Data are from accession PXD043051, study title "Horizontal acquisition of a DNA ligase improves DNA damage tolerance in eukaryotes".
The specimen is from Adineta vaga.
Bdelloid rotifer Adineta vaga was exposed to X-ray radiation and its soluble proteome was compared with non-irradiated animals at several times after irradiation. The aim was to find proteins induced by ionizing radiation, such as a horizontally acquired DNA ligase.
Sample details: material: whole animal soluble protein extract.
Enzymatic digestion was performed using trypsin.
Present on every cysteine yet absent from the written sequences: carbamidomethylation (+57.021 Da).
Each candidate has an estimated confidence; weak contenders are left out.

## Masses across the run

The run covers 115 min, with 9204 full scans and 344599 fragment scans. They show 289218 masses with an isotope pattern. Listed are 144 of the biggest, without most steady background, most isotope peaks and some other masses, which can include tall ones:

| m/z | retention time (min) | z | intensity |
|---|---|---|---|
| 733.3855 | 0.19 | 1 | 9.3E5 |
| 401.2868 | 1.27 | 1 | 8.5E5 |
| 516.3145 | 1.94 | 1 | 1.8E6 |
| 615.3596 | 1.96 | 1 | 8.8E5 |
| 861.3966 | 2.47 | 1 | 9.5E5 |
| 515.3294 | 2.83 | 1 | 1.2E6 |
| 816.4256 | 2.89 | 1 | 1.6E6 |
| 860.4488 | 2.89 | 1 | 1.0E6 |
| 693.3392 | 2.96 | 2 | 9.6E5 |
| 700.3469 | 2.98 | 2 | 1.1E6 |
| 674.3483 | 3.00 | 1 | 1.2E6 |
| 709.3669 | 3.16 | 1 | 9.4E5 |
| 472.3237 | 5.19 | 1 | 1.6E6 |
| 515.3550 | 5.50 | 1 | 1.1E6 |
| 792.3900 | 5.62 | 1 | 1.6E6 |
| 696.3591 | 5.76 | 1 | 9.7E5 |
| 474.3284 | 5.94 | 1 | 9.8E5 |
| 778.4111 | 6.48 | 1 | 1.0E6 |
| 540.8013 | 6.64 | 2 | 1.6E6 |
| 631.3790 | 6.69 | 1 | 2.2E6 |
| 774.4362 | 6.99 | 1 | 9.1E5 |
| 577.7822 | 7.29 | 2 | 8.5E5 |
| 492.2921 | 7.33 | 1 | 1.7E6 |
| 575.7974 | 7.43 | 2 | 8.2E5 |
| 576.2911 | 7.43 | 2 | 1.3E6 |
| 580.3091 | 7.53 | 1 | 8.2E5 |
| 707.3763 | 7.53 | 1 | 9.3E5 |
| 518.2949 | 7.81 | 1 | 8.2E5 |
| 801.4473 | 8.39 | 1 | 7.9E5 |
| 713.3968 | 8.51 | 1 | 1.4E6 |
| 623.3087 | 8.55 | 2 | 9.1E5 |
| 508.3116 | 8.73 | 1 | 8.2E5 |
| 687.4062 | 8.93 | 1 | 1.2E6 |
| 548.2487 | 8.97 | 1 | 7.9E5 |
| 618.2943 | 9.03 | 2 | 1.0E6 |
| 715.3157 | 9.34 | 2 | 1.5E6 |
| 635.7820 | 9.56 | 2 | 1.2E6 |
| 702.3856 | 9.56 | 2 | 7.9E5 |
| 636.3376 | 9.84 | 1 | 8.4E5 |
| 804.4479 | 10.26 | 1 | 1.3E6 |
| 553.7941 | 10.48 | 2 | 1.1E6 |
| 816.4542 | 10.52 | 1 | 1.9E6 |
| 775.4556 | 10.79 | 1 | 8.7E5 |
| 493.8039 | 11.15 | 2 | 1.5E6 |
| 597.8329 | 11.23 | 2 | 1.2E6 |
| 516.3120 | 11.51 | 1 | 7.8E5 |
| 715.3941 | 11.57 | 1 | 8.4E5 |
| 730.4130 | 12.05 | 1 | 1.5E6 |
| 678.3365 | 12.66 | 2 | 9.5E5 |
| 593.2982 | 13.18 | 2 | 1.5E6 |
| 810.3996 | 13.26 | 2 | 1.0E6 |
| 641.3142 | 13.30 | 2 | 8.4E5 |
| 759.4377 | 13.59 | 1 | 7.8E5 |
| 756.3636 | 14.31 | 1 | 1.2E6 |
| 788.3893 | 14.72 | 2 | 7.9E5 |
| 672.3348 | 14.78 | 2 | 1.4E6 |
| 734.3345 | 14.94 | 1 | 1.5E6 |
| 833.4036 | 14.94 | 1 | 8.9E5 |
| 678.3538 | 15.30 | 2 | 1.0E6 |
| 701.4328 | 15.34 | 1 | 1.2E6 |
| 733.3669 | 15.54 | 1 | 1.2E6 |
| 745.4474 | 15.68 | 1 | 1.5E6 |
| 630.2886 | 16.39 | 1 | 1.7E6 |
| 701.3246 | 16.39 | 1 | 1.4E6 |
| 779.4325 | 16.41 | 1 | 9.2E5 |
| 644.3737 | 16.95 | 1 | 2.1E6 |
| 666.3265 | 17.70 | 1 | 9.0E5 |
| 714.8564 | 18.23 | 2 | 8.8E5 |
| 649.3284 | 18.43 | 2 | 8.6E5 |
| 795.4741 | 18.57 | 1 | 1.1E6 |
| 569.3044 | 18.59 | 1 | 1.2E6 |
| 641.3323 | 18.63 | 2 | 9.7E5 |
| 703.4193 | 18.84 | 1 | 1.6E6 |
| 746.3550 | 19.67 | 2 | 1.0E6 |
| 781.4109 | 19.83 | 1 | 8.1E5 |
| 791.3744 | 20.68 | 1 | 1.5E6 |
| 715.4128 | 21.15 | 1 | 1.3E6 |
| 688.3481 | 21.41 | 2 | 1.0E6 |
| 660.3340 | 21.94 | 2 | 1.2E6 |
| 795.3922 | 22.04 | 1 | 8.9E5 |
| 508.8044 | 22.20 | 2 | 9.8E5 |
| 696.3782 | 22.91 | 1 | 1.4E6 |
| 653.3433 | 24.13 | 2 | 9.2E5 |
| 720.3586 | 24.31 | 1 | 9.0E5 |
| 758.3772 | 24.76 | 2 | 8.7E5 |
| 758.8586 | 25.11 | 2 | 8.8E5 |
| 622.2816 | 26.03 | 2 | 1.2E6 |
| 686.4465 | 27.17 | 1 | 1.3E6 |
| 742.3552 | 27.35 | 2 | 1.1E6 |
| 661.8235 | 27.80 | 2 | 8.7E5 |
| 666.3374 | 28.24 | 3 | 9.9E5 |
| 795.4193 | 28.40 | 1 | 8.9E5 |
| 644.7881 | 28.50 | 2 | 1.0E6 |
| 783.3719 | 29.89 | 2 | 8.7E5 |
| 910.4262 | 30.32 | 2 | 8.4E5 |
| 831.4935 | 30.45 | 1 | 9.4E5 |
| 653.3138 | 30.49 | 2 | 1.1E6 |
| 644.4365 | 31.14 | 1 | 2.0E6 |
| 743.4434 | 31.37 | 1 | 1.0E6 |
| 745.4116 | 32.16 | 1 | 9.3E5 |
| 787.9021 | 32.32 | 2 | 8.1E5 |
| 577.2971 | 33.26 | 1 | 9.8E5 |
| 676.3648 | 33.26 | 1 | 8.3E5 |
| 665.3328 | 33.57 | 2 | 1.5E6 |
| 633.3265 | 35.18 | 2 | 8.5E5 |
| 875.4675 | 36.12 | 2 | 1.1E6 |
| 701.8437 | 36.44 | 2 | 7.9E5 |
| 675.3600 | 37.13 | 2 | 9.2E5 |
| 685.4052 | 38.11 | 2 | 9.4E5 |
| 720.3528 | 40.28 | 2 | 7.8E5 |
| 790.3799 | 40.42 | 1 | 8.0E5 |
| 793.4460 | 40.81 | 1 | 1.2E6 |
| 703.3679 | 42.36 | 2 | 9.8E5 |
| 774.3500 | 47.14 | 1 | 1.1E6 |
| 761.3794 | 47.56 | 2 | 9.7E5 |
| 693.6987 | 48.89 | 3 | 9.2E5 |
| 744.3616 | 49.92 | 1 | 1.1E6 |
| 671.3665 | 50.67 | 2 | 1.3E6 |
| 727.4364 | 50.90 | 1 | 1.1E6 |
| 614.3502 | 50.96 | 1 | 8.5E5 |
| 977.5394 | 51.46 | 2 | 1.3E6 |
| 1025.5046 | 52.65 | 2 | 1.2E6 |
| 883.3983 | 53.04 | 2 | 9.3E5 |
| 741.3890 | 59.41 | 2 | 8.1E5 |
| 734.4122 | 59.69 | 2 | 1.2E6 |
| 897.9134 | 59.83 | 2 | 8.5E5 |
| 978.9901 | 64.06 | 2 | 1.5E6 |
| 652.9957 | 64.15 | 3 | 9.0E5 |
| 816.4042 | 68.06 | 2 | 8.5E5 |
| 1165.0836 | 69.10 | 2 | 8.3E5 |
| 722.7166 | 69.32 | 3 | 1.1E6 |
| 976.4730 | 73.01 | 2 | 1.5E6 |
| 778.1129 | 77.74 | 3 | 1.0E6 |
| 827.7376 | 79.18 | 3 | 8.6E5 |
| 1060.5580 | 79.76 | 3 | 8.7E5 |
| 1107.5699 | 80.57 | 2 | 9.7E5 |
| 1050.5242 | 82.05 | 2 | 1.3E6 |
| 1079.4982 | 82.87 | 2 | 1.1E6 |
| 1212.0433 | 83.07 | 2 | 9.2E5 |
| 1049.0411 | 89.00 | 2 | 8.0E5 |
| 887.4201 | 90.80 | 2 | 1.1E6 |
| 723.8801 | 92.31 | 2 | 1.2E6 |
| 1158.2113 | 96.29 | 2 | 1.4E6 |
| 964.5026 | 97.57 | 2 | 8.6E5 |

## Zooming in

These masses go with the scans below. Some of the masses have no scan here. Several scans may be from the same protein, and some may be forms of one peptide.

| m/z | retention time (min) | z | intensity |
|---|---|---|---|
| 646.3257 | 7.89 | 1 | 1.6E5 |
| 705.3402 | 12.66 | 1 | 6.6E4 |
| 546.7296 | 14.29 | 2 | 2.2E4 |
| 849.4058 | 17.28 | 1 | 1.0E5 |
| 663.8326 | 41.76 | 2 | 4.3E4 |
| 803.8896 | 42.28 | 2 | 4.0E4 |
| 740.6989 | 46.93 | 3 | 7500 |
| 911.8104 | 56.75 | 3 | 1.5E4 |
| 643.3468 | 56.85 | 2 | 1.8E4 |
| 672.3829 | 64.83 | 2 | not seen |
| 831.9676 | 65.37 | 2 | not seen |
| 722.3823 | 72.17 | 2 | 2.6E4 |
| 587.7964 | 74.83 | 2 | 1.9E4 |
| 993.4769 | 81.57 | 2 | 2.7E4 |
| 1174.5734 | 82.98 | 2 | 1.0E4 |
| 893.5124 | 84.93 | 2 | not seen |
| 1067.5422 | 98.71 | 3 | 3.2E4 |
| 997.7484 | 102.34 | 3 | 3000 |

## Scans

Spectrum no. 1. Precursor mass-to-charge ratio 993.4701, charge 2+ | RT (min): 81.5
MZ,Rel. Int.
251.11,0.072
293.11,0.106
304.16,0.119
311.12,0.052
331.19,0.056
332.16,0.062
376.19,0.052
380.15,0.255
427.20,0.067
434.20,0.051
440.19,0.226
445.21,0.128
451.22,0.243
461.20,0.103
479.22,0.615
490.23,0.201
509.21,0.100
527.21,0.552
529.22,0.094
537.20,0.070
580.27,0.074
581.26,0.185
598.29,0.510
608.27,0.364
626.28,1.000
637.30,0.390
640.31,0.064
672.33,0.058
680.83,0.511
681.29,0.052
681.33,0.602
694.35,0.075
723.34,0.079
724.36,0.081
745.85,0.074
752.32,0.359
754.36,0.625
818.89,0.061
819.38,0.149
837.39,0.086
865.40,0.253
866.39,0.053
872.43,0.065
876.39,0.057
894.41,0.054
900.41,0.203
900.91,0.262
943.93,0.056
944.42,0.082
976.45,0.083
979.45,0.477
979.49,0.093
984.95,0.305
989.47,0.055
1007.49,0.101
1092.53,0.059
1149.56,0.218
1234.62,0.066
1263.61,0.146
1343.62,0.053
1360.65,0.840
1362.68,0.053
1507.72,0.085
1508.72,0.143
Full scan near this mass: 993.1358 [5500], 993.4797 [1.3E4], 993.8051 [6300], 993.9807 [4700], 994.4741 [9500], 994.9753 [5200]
Leading candidate: VSYEFPNGLNLDFGEER, 0.99
Peak annotations: y2 +ER at 304.16, y4 +GE at 490.23, y5 +F at 637.30, y6 +D at 752.32, y7 +L at 865.40, y8 +N at 979.45, y9 +L at 1092.53, y10 +G at 1149.56, y11 +N at 1263.61, y12 +P at 1360.65, y12²⁺ at 680.83, y13 +F at 1507.72, y13²⁺ at 754.36, y14²⁺ +E at 818.89, y15²⁺ +Y at 900.41, y16²⁺ +S at 943.93, b4 at 479.22, b5 +F at 626.28, b6 +P at 723.34, b7 +N at 837.39, b8 +G at 894.41, b9 +L at 1007.49, b11 +NL at 1234.62, y12-NH3 at 1343.62, y12-NH3²⁺ at 672.33, y13-NH3²⁺ at 745.85, b3-H2O at 332.16, b4-H2O at 461.20, b5-H2O at 608.27, b8-H2O at 876.39, b9-H2O at 989.47, a4 at 451.22, a5 at 598.29, a9 at 979.49, precursor-NH3²⁺ at 984.95, int(YE) at 293.11, int(LDF) at 376.19, int(SYE) at 380.15, int(YEF) at 440.19, int(SYEF) at 527.21, y12²⁺+i at 681.33, y15²⁺+i at 900.91, y13+i at 1508.72

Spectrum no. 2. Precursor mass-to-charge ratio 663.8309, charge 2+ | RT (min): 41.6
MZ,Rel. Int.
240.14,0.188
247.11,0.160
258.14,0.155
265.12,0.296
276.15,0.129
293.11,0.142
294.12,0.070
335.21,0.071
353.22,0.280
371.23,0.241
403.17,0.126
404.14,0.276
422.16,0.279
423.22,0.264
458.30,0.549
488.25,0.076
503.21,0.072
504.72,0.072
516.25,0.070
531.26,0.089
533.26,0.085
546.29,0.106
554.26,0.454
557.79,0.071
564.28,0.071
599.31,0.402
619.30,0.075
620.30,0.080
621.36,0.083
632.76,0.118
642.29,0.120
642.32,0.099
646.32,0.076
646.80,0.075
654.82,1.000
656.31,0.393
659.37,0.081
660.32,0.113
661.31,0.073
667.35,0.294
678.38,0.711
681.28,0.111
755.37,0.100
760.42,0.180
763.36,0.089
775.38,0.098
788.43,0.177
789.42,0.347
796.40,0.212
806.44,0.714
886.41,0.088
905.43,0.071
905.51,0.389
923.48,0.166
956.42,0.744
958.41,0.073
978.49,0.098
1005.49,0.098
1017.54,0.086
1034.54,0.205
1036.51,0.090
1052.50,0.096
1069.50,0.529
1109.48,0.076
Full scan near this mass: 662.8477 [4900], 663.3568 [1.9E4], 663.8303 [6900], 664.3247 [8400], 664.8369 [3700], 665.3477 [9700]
Leading candidate: EKLCEIMFEK, 0.99
Peak annotations: y2 +EK at 276.15, y3 +F at 423.22, y4 +M at 554.26, y5 +I at 667.35, y6 +E at 796.40, y7 +C at 956.42, y8 +L at 1069.50, y9²⁺ +K at 599.31, b2 +EK at 258.14, b3 +L at 371.23, b4 +C at 531.26, b2-H2O at 240.14, b3-H2O at 353.22, b5-H2O at 642.29, b6-H2O at 755.37, b7-H2O at 886.41, precursor-H2O²⁺ at 654.82, int(LCE) at 403.17

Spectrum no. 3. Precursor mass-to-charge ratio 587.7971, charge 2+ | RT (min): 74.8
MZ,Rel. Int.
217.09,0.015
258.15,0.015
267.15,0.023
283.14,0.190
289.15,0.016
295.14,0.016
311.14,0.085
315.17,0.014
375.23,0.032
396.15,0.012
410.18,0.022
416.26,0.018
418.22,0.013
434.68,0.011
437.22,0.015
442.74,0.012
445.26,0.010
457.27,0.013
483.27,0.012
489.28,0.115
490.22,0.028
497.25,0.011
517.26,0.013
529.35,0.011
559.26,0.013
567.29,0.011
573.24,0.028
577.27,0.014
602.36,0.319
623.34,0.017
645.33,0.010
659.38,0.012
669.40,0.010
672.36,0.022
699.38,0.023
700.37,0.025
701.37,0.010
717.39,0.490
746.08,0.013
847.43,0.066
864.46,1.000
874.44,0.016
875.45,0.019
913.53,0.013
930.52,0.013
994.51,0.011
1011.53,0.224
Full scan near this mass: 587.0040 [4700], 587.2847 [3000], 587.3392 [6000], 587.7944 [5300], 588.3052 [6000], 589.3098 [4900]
Leading candidate: YFFDLNSLR, 0.99
Peak annotations: y3 +SLR at 375.23, y4 +N at 489.28, y5 +L at 602.36, y6 +D at 717.39, y7 +F at 864.46, y8 +F at 1011.53, b2 +YF at 311.14, b4 +FD at 573.24, y6-H2O at 699.38, y6-NH3 at 700.37, y7-NH3 at 847.43, y8-NH3 at 994.51, y8-H2O²⁺ at 497.25, a2 at 283.14, int(FF-CO) at 267.15, int(FF) at 295.14, int(LNS) at 315.17

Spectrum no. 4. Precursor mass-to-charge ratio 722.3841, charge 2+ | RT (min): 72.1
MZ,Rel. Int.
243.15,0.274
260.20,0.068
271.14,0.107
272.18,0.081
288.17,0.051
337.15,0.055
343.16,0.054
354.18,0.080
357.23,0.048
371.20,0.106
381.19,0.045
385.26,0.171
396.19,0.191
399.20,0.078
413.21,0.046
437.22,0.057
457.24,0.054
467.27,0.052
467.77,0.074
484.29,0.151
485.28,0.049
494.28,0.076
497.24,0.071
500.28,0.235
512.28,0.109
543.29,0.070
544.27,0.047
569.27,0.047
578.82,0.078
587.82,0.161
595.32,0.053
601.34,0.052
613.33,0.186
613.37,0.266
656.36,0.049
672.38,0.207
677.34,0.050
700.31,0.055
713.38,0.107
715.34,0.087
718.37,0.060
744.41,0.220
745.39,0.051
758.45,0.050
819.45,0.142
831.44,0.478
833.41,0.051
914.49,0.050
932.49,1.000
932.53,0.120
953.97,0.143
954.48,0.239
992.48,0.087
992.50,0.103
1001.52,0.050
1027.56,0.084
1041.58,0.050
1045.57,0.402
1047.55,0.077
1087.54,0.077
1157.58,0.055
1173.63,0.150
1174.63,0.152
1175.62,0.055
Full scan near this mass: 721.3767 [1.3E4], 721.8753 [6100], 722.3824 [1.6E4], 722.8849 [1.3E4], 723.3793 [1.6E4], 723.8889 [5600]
Leading candidate: GGGVQLTSMLDLPR, 0.99
Peak annotations: y2 +PR at 272.18, y3 +L at 385.26, y4 +D at 500.28, y5 +L at 613.37, y6 +M at 744.41, y7 +S at 831.44, y8 +T at 932.49, y9 +L at 1045.57, y10 +Q at 1173.63, b4 at 271.14, b5 +Q at 399.20, b6 +L at 512.28, b7 +T at 613.33, y9-H2O at 1027.56, y12-H2O²⁺ at 656.36, b5-H2O at 381.19, b6-H2O at 494.28, b7-H2O at 595.32, a4 at 243.15, a5 at 371.20, a6 at 484.29, precursor-H2O²⁺ at 713.38, y10+i at 1174.63
Likely also present: RPLSAFFLFSQDERPDIK [z=3] - y2 at 260.20, b6 at 672.38, b7 at 819.45, b8 at 932.53, y9 at 1087.54

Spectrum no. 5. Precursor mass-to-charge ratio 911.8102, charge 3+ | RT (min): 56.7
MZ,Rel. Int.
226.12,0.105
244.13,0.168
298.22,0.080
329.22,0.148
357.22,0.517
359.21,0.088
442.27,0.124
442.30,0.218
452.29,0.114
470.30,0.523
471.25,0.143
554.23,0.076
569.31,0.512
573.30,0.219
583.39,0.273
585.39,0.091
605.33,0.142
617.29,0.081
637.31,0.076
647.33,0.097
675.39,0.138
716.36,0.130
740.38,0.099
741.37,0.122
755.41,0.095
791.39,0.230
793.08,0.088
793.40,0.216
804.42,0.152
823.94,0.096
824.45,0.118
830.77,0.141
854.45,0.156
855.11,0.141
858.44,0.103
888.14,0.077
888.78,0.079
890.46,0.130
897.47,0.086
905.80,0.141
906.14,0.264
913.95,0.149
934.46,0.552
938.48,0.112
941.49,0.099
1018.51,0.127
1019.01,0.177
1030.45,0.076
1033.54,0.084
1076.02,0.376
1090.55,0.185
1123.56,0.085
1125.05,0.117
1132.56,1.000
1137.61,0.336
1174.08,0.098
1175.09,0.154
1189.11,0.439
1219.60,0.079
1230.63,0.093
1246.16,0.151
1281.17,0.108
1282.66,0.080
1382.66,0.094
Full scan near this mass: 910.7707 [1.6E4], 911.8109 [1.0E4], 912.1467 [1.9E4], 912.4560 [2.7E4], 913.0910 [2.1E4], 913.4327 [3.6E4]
Leading candidate: ATALILDCGATHTTAVPVHEGMVLQK, 0.99
Peak annotations: y6 at 675.39, y7 +E at 804.42, y8 +H at 941.49, y8²⁺ at 471.25, y10 +PV at 1137.61, y10²⁺ at 569.31, y14²⁺ at 755.41, y15²⁺ +H at 823.94, y18²⁺ +GAT at 938.48, y19²⁺ +C at 1018.51, y20²⁺ +D at 1076.02, y21²⁺ +L at 1132.56, y22²⁺ +I at 1189.11, y23³⁺ +L at 830.77, y24²⁺ +A at 1281.17, y24³⁺ at 854.45, b3 +ATA at 244.13, b4 +L at 357.22, b5 +I at 470.30, b6 +L at 583.39, b8 +DC at 858.44, y21-H2O²⁺ at 1123.56, b3-H2O at 226.12, b5-H2O at 452.29, b15-H2O²⁺ at 740.38, a5 at 442.30, precursor-H2O³⁺ at 905.80, precursor-NH3³⁺ at 906.14, y15²⁺+i at 824.45, y19²⁺+i at 1019.01

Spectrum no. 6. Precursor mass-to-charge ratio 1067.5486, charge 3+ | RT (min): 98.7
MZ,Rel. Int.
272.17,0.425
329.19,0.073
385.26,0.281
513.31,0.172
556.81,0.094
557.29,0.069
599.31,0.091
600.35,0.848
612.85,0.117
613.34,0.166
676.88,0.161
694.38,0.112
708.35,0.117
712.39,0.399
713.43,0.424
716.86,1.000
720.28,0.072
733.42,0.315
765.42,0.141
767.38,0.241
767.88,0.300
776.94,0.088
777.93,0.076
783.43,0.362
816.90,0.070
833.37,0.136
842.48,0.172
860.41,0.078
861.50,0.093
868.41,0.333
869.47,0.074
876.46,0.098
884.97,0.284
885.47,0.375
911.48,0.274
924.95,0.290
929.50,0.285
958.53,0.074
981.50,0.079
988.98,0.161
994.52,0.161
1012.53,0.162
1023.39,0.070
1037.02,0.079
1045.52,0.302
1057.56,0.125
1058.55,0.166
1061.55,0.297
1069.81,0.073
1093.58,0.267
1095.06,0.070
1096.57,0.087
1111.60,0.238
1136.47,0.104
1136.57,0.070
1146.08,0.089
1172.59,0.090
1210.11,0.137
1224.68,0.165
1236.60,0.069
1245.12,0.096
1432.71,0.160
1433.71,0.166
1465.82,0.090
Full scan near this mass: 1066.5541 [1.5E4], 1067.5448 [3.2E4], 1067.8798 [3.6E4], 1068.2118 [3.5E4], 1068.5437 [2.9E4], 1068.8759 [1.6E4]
Leading candidate: none found

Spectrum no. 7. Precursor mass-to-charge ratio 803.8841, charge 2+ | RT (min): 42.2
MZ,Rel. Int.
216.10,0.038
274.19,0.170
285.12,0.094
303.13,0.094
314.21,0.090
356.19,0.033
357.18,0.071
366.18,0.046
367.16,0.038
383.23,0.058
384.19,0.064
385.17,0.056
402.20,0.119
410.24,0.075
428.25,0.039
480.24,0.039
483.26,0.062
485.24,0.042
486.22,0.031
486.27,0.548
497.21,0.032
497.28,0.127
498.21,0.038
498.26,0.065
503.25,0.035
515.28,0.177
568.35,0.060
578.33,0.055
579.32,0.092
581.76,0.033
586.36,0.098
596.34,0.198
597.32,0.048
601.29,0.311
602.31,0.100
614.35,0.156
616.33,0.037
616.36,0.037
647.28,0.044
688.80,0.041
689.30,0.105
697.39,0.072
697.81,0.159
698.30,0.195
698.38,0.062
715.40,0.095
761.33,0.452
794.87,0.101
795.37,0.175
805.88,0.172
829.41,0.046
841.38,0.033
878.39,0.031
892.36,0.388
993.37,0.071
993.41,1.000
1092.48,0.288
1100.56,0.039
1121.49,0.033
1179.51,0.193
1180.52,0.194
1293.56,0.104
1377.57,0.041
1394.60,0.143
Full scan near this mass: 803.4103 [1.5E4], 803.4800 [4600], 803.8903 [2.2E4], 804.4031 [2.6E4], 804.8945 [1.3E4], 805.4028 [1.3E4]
Leading candidate: LVTNSVTMCDPDVR, 0.99
Peak annotations: y2 +VR at 274.19, y4 +PD at 486.27, y5 +D at 601.29, y6 +C at 761.33, y7 +M at 892.36, y8 +T at 993.41, y8²⁺ at 497.21, y9 +V at 1092.48, y10 +S at 1179.51, y11 +N at 1293.56, y11²⁺ at 647.28, y12 +T at 1394.60, y12²⁺ at 697.81, b3 +LVT at 314.21, b4 +N at 428.25, b5 +S at 515.28, b6 +V at 614.35, b7 +T at 715.40, b10 +MCD at 1121.49, y12-NH3 at 1377.57, y12-H2O²⁺ at 688.80, y12-NH3²⁺ at 689.30, b4-H2O at 410.24, b5-H2O at 497.28, b5-NH3 at 498.26, b6-H2O at 596.34, b6-NH3 at 597.32, b7-H2O at 697.39, b7-NH3 at 698.38, b8-NH3 at 829.41, a6 at 586.36, precursor-H2O²⁺ at 794.87, precursor-NH3²⁺ at 795.37, int(TN) at 216.10, int(TNS-H2O) at 285.12, int(TNS) at 303.13, int(VTNS) at 402.20, y12²⁺+i at 698.30, y10+i at 1180.52

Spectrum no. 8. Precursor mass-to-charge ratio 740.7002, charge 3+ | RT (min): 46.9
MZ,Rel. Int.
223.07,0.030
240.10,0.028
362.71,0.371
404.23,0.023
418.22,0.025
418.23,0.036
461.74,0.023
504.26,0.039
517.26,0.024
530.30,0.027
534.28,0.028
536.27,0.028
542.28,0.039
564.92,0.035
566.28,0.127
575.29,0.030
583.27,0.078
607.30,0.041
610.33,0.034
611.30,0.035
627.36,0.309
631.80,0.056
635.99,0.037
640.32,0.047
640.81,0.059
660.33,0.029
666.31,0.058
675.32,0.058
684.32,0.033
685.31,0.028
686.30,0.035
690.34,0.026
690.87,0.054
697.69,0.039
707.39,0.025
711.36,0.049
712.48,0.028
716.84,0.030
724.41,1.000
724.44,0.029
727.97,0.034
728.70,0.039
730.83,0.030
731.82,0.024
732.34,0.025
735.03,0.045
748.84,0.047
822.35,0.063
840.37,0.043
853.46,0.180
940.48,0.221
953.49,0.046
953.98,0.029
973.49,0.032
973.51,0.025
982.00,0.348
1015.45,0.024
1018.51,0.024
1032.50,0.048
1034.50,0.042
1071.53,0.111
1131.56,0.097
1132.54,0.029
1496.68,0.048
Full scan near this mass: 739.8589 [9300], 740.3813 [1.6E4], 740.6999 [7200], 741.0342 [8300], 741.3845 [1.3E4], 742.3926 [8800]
Leading candidate: EQGPQYHPIVMSEPPINQR, 0.50; or EQGPQYHPLVMSEPPINQR, 0.50
Peak annotations (best match): y4 at 530.30, y5 +P at 627.36, y6 +P at 724.41, y6²⁺ at 362.71, y7 +E at 853.46, y8 +S at 940.48, y9 +M at 1071.53, y9²⁺ at 536.27, y12²⁺ +PIV at 690.87, y16²⁺ at 953.49, y16³⁺ at 635.99, y17²⁺ +G at 982.00, y18³⁺ +Q at 697.69, b7 at 840.37, b10²⁺ +PIV at 575.29, b11²⁺ +M at 640.81, b12²⁺ +S at 684.32, b13 +E at 1496.68, b13²⁺ at 748.84, y5-NH3 at 610.33, y6-NH3 at 707.39, y7-H2O²⁺ at 418.22, y8-H2O²⁺ at 461.74, y17-NH3²⁺ at 973.49, b2-H2O at 240.10, b7-H2O at 822.35, b9-H2O at 1032.50, b10-H2O at 1131.56, b10-NH3 at 1132.54, b10-H2O²⁺ at 566.28, b11-H2O²⁺ at 631.80, b12-H2O²⁺ at 675.32, precursor-NH3³⁺ at 735.03

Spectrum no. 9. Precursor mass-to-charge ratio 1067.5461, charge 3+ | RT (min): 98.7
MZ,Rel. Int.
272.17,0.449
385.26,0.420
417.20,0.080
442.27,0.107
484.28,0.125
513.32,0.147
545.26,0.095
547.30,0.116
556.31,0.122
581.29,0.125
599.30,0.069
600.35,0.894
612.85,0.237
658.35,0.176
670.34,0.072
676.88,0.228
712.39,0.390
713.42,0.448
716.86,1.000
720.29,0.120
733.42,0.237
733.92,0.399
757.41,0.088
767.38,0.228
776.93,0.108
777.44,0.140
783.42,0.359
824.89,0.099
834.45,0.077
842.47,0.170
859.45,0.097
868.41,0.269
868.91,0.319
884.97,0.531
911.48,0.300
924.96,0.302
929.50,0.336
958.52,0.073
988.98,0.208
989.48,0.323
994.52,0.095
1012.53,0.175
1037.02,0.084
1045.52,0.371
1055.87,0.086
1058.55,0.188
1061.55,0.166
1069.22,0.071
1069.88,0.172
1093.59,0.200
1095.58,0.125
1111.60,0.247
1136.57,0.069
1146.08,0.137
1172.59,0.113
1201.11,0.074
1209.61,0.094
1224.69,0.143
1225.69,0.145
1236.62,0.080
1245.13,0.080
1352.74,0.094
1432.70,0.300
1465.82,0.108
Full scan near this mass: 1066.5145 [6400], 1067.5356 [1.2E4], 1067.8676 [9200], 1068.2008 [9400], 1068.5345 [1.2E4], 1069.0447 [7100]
Leading candidate: no confident match

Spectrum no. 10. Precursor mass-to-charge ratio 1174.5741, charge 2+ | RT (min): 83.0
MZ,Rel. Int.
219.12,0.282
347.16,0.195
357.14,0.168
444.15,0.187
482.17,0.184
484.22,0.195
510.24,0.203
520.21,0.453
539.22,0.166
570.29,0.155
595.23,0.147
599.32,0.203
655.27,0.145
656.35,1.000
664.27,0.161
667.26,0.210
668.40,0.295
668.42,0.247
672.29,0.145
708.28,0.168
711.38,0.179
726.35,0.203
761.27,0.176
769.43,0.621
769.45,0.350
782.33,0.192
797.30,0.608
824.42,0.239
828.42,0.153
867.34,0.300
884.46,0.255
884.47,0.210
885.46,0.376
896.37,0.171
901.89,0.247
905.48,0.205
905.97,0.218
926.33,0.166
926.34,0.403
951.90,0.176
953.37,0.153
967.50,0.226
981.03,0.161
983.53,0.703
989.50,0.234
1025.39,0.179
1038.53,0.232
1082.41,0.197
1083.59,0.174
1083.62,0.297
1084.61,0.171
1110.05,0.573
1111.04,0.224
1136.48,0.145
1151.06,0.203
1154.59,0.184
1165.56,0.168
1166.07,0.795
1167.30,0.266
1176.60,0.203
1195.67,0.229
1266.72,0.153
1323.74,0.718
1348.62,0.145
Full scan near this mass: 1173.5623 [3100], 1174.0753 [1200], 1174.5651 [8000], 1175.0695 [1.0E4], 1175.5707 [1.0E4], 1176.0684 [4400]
Leading candidate: (ac)-SSGTYGSDEVGALVVDIGSHTVR, 0.99
Peak annotations: y5 at 599.32, y6 +G at 656.35, y7 +I at 769.43, y8 +D at 884.46, y9 +V at 983.53, y11 +LV at 1195.67, y12 +A at 1266.72, y13 +G at 1323.74, y18²⁺ at 905.97, y22²⁺ at 1110.05, b6 at 595.23, b8 +SD at 797.30, b9 +E at 926.34, b10 +V at 1025.39, b11 +G at 1082.41, b4-H2O at 357.14, b5-H2O at 520.21, b7-H2O at 664.27, precursor-H2O²⁺ at 1165.56, precursor-NH3²⁺ at 1166.07

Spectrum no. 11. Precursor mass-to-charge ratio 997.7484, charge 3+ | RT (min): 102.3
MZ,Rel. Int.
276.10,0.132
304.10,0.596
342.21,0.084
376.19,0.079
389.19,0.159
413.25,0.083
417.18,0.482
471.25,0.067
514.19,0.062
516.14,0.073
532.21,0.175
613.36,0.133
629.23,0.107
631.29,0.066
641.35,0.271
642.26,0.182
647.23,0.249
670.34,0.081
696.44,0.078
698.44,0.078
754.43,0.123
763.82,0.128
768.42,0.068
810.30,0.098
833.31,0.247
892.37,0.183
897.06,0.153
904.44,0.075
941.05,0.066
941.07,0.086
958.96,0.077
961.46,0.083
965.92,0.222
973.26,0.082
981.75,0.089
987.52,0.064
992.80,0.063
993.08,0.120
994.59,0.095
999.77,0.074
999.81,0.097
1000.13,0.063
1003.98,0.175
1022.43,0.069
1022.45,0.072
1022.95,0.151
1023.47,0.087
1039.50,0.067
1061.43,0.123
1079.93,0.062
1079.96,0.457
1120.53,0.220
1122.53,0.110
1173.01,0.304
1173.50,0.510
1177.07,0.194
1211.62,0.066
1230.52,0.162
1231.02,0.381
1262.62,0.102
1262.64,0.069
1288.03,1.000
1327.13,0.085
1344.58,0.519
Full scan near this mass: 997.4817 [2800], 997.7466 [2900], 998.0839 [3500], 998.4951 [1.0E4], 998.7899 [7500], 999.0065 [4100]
Leading candidate: DGMIDDWDLFEQIMSHTFDCLCDK, 0.90
Peak annotations: y6 at 810.30, y12²⁺ at 763.82, y14²⁺ +EQ at 892.37, y15²⁺ +F at 965.92, y16²⁺ +L at 1022.45, y17²⁺ +D at 1079.96, y18²⁺ +W at 1173.01, y19²⁺ +D at 1230.52, y20²⁺ +D at 1288.03, y21²⁺ +I at 1344.58, b3 +DGM at 304.10, b4 +I at 417.18, b5 +D at 532.21, b6 +D at 647.23, b7 +W at 833.31, b9 +DL at 1061.43, b5-H2O at 514.19, b6-H2O at 629.23, a3 at 276.10, a4 at 389.19, y16²⁺+i at 1022.95, y18²⁺+i at 1173.50, y19²⁺+i at 1231.02

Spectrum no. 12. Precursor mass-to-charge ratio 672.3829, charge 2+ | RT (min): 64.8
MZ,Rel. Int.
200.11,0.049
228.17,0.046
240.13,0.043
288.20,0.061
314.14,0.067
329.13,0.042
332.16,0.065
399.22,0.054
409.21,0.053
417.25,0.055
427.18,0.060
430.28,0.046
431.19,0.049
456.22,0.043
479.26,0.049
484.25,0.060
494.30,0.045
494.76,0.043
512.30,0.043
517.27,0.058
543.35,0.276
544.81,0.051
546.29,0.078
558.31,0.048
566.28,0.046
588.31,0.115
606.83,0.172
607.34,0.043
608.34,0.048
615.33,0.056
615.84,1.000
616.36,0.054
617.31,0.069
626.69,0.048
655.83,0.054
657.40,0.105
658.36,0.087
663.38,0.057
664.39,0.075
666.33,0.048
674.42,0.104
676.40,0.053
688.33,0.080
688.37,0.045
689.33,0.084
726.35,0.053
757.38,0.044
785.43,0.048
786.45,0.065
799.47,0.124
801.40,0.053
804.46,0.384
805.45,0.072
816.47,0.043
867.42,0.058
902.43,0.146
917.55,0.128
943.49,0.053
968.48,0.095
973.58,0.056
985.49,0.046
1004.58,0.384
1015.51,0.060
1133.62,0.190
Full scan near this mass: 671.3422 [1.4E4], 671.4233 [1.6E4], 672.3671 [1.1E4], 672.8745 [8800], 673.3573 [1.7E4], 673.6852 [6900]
Leading candidate: IPESLFNPSIVK, 0.99
Peak annotations: y5 at 543.35, y6 +N at 657.40, y7 +F at 804.46, y8 +L at 917.55, y9 +S at 1004.58, y10 +E at 1133.62, y11²⁺ +P at 615.84, b7 at 801.40, b9 +PS at 985.49, y2-H2O at 228.17, y7-H2O at 786.45, y10-H2O²⁺ at 558.31, y11-H2O²⁺ at 606.83, b4-H2O at 409.21, b9-NH3 at 968.48, precursor-H2O²⁺ at 663.38, int(PES) at 314.14

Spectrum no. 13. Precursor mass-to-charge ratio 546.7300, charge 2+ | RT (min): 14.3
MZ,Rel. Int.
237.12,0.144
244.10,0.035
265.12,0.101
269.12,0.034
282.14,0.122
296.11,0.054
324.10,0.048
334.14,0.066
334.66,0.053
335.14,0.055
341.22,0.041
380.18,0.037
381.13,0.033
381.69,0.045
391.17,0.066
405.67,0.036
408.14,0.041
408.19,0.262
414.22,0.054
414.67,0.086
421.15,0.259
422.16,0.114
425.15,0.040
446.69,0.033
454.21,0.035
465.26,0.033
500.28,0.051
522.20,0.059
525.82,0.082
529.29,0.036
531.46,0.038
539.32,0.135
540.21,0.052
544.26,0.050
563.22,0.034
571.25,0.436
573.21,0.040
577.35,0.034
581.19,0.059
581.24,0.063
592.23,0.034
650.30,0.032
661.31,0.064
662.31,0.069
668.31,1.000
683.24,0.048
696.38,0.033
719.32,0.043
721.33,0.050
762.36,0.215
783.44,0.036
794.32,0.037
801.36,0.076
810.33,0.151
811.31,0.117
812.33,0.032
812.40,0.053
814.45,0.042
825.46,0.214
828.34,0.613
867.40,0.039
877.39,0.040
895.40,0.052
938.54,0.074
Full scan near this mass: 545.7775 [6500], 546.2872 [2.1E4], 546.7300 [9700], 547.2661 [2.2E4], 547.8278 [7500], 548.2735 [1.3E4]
Leading candidate: TYCPYCTK, 0.95
Peak annotations: y3 +CTK at 408.19, y4 +Y at 571.25, y5 +P at 668.31, y5²⁺ at 334.66, y6 +C at 828.34, y6²⁺ at 414.67, b2 +TY at 265.12, b3 +C at 425.15, b4 +P at 522.20, y3-NH3 at 391.17, y5-H2O at 650.30, y6-H2O at 810.33, y6-NH3 at 811.31, y6-H2O²⁺ at 405.67, a2 at 237.12, int(YC-CO) at 296.11, int(YC) at 324.10, int(CPYC) at 581.19

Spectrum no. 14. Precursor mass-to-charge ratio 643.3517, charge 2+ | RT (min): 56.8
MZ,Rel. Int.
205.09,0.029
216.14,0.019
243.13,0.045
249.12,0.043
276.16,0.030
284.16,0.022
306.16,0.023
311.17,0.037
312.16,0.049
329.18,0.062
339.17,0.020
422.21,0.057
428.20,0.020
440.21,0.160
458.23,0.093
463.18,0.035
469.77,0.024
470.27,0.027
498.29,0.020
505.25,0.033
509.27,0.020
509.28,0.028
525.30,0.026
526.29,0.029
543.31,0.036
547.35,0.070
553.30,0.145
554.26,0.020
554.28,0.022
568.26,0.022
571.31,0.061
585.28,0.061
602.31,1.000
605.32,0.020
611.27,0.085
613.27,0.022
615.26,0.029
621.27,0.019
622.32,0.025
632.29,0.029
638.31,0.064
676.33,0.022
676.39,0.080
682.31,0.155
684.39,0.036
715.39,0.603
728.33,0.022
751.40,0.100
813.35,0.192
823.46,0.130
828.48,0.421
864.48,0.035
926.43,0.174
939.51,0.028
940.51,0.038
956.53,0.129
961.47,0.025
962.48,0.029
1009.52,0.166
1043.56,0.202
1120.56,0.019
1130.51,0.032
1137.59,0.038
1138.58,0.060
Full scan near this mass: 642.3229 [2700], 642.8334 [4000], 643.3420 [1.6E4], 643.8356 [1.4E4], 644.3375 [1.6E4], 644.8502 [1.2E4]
Leading candidate: ELSQILPQAMR, 0.99
Peak annotations: y2 +MR at 306.16, y4 +QA at 505.25, y5 +P at 602.31, y6 +L at 715.39, y7 +I at 828.48, y8 +Q at 956.53, y9 +S at 1043.56, b2 +EL at 243.13, b4 +SQ at 458.23, b5 +I at 571.31, b6 +L at 684.39, y5-NH3 at 585.28, y8-NH3 at 939.51, b3-H2O at 312.16, b4-H2O at 440.21, b5-H2O at 553.30, b5-NH3 at 554.28, a5 at 543.31, int(LSQ-H2O) at 311.17, int(LSQ) at 329.18, int(PQAM) at 428.20

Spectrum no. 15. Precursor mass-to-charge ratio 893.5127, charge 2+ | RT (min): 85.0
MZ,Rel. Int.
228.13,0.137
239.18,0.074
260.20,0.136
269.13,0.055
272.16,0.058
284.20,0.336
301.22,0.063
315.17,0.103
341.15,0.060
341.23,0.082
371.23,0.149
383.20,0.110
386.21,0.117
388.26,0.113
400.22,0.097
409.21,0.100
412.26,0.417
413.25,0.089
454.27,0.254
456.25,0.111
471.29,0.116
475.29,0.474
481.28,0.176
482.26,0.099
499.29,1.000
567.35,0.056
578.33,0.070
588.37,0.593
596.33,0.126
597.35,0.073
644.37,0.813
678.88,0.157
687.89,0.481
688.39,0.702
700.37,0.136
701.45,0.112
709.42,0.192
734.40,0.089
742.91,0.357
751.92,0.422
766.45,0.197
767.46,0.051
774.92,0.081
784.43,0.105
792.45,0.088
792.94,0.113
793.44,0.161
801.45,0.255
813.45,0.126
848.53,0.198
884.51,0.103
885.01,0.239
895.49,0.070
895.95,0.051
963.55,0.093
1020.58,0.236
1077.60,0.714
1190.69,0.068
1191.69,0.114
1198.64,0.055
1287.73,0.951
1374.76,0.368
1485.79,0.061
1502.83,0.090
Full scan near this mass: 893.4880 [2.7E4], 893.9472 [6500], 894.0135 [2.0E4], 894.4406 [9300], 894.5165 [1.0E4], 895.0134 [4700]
Leading candidate: AIVQSPLGGDFILSQLK, 0.99
Peak annotations: y2 +LK at 260.20, y3 +Q at 388.26, y4 +S at 475.29, y5 +L at 588.37, y6 +I at 701.45, y7 +F at 848.53, y8 +D at 963.55, y9 +G at 1020.58, y10 +G at 1077.60, y11 +L at 1190.69, y12 +P at 1287.73, y12²⁺ at 644.37, y13 +S at 1374.76, y13²⁺ at 687.89, y14 +Q at 1502.83, y14²⁺ at 751.92, y15²⁺ +V at 801.45, b3 +AIV at 284.20, b4 +Q at 412.26, b5 +S at 499.29, b7 +PL at 709.42, b8 +G at 766.45, b12 at 1198.64, y3-NH3 at 371.23, y13-H2O²⁺ at 678.88, y14-NH3 at 1485.79, y14-H2O²⁺ at 742.91, y15-H2O²⁺ at 792.45, y15-NH3²⁺ at 792.94, b5-H2O at 481.28, b5-NH3 at 482.26, b6-H2O at 578.33, a5 at 471.29, precursor-H2O²⁺ at 884.51, precursor-NH3²⁺ at 885.01, int(VQ) at 228.13, int(VQS) at 315.17, y13²⁺+i at 688.39, y15-NH3²⁺+i at 793.44

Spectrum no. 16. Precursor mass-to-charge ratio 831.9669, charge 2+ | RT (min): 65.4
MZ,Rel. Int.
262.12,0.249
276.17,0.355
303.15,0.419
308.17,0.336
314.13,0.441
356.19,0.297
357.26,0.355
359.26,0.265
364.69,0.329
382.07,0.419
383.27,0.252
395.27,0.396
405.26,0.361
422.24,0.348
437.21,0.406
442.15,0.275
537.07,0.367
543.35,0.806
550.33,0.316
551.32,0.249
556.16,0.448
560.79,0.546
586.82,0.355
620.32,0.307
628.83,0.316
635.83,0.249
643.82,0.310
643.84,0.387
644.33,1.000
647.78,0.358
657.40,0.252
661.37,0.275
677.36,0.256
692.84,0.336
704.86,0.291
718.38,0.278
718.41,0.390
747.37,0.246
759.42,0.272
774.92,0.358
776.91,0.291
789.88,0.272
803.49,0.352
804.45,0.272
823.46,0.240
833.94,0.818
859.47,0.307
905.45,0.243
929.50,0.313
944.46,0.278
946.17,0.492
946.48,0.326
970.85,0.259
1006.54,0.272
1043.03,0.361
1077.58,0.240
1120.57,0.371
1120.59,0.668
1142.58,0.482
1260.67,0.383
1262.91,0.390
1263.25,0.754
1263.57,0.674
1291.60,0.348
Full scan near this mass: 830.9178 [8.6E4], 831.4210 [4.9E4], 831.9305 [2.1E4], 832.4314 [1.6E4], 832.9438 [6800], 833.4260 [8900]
Against scan 12, this peptide measures about 319.17 Da heavier. Shared peaks include that scan's y5, y6 and y7. Moved by the same mass: scan 12's b7 to 1120.59 (b9 here).
Leading candidate: YRIPESLFNPSIVK, 0.90
Peak annotations: y3 +IVK at 359.26, y5 +PS at 543.35, y6 +N at 657.40, y7 +F at 804.45, b7 at 859.47, b8 +F at 1006.54, b9 +N at 1120.59, b9²⁺ at 560.79, b2-NH3 at 303.15, b11-H2O²⁺ at 643.82, b11-NH3²⁺ at 644.33, a3 at 405.26, precursor-NH3²⁺ at 823.46

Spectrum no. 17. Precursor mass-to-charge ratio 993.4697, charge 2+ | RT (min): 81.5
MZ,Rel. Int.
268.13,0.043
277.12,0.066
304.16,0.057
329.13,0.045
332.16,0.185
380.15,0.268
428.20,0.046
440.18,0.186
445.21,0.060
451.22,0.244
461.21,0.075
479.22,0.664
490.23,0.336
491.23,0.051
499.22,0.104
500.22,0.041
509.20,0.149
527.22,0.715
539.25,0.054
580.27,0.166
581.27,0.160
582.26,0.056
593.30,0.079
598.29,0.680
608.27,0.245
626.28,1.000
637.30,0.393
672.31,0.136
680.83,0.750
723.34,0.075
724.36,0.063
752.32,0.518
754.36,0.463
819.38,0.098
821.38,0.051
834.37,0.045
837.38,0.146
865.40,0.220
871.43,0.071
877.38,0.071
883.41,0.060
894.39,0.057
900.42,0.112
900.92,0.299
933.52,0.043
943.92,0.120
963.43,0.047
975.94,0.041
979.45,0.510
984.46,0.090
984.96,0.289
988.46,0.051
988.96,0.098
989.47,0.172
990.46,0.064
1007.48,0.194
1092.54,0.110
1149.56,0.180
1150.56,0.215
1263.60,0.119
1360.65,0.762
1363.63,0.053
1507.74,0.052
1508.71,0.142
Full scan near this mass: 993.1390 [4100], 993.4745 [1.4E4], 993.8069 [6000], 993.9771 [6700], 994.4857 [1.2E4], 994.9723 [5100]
Same precursor as scan 1 and at about the same time. Recurring here: scan 1's y10, y11, y12, y12²⁺, y13, y13²⁺, y15²⁺ and y16²⁺.
Leading candidate: VSYEFPNGLNLDFGEER, 0.99
Peak annotations: y2 +ER at 304.16, y4 +GE at 490.23, y5 +F at 637.30, y6 +D at 752.32, y7 +L at 865.40, y8 +N at 979.45, y9 +L at 1092.54, y10 +G at 1149.56, y11 +N at 1263.60, y12 +P at 1360.65, y12²⁺ at 680.83, y13 +F at 1507.74, y13²⁺ at 754.36, y15²⁺ +YE at 900.42, y16²⁺ +S at 943.92, b4 at 479.22, b5 +F at 626.28, b6 +P at 723.34, b7 +N at 837.38, b8 +G at 894.39, b9 +L at 1007.48, y12-NH3²⁺ at 672.31, b3-H2O at 332.16, b4-H2O at 461.21, b5-H2O at 608.27, b8-NH3 at 877.38, b9-H2O at 989.47, b9-NH3 at 990.46, a4 at 451.22, a5 at 598.29, precursor-H2O²⁺ at 984.46, precursor-NH3²⁺ at 984.96, int(EF) at 277.12, int(SYE) at 380.15, int(YEF) at 440.18, int(SYEF) at 527.22, y10+i at 1150.56

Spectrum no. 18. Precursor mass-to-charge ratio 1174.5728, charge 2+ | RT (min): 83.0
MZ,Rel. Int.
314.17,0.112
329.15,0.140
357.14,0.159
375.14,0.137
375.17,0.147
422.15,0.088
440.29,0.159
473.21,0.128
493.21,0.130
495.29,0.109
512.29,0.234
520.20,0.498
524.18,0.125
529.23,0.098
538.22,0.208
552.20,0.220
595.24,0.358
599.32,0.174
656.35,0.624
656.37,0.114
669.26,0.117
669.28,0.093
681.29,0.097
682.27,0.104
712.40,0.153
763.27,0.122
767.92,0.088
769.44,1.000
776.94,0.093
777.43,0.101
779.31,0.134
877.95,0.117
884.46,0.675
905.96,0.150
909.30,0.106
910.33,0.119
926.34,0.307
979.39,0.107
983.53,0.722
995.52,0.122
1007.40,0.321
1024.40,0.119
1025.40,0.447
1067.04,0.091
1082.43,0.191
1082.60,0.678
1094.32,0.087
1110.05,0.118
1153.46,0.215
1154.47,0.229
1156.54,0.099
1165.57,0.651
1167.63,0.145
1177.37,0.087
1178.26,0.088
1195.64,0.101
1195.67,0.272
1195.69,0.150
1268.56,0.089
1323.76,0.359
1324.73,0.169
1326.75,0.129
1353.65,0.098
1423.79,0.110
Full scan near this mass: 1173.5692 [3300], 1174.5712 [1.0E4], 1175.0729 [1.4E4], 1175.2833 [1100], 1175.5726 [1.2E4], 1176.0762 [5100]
The same precursor as scan 10 and at about the same time. Recurring here: scan 10's y6, y7, y8, y9, y11, y13, y18²⁺ and y22²⁺.
Leading candidate: (ac)-SSGTYGSDEVGALVVDIGSHTVR, 0.99
Peak annotations: y4 at 512.29, y5 +S at 599.32, y6 +G at 656.35, y7 +I at 769.44, y8 +D at 884.46, y9 +V at 983.53, y10 +V at 1082.60, y11 +L at 1195.67, y13 +GA at 1323.76, y18²⁺ at 905.96, y22²⁺ at 1110.05, b4 at 375.14, b5 +Y at 538.22, b6 +G at 595.24, b7 +S at 682.27, b9 +DE at 926.34, b10 +V at 1025.40, b11 +G at 1082.43, b12 +A at 1153.46, y15-NH3²⁺ at 767.92, b4-H2O at 357.14, b5-H2O at 520.20, b10-H2O at 1007.40, precursor-H2O²⁺ at 1165.57, int(VVD) at 314.17, b12+i at 1154.47

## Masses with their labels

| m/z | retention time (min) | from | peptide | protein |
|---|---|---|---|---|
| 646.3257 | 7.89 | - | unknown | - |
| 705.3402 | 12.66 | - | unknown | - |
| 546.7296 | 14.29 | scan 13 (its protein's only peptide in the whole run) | TYCPYCTK | Glutaredoxin-2, mitochondrial (A0A819N8K8) (rests on one peptide) |
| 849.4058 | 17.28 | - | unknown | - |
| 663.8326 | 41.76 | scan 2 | EKLCEIMFEK | Actin-like protein 6A (A0A815RXK2) |
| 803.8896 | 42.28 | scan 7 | LVTNSVTMCDPDVR | Actin-like protein 6A (A0A815RXK2) |
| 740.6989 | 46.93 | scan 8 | EQGPQYHPIVMSEPPINQR (I or L uncertain) | Actin-like protein 6A (A0A815RXK2) |
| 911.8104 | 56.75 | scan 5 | ATALILDCGATHTTAVPVHEGMVLQK | Actin-like protein 6A (A0A815RXK2) |
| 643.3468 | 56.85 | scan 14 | ELSQILPQAMR | Actin-like protein 6A (A0A815RXK2) |
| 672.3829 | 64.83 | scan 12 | IPESLFNPSIVK | Actin-like protein 6A (A0A815RXK2) |
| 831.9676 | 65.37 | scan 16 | YRIPESLFNPSIVK | Actin-like protein 6A (A0A815RXK2) |
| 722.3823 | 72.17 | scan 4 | GGGVQLTSMLDLPR | Actin-like protein 6A (A0A815RXK2) |
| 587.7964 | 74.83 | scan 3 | YFFDLNSLR | Actin-like protein 6A (A0A815RXK2) |
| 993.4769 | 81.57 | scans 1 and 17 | VSYEFPNGLNLDFGEER | Actin-like protein 6A (A0A815RXK2) |
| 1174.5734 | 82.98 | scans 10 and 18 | (ac)-SSGTYGSDEVGALVVDIGSHTVR | Actin-like protein 6A (A0A815RXK2) |
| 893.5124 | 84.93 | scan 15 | AIVQSPLGGDFILSQLK | Actin-like protein 6A (A0A815RXK2) |
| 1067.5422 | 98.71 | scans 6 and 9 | unknown | - |
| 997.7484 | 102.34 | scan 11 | DGMIDDWDLFEQIMSHTFDCLCDK | Actin-like protein 6A (A0A815RXK2) |

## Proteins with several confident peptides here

- Scans 1, 2, 3, 4, 5, 7, 8, 10, 11, 12, 14, 15, 16, 17 and 18: 13 peptides of Actin-like protein 6A (BJG266_LOCUS24080, A0A815RXK2, Adineta steineri). These scans cover residues 2-24, 71-79, 93-135, 139-148, 170-212, 291-349 and 375-385 of its 437 residues.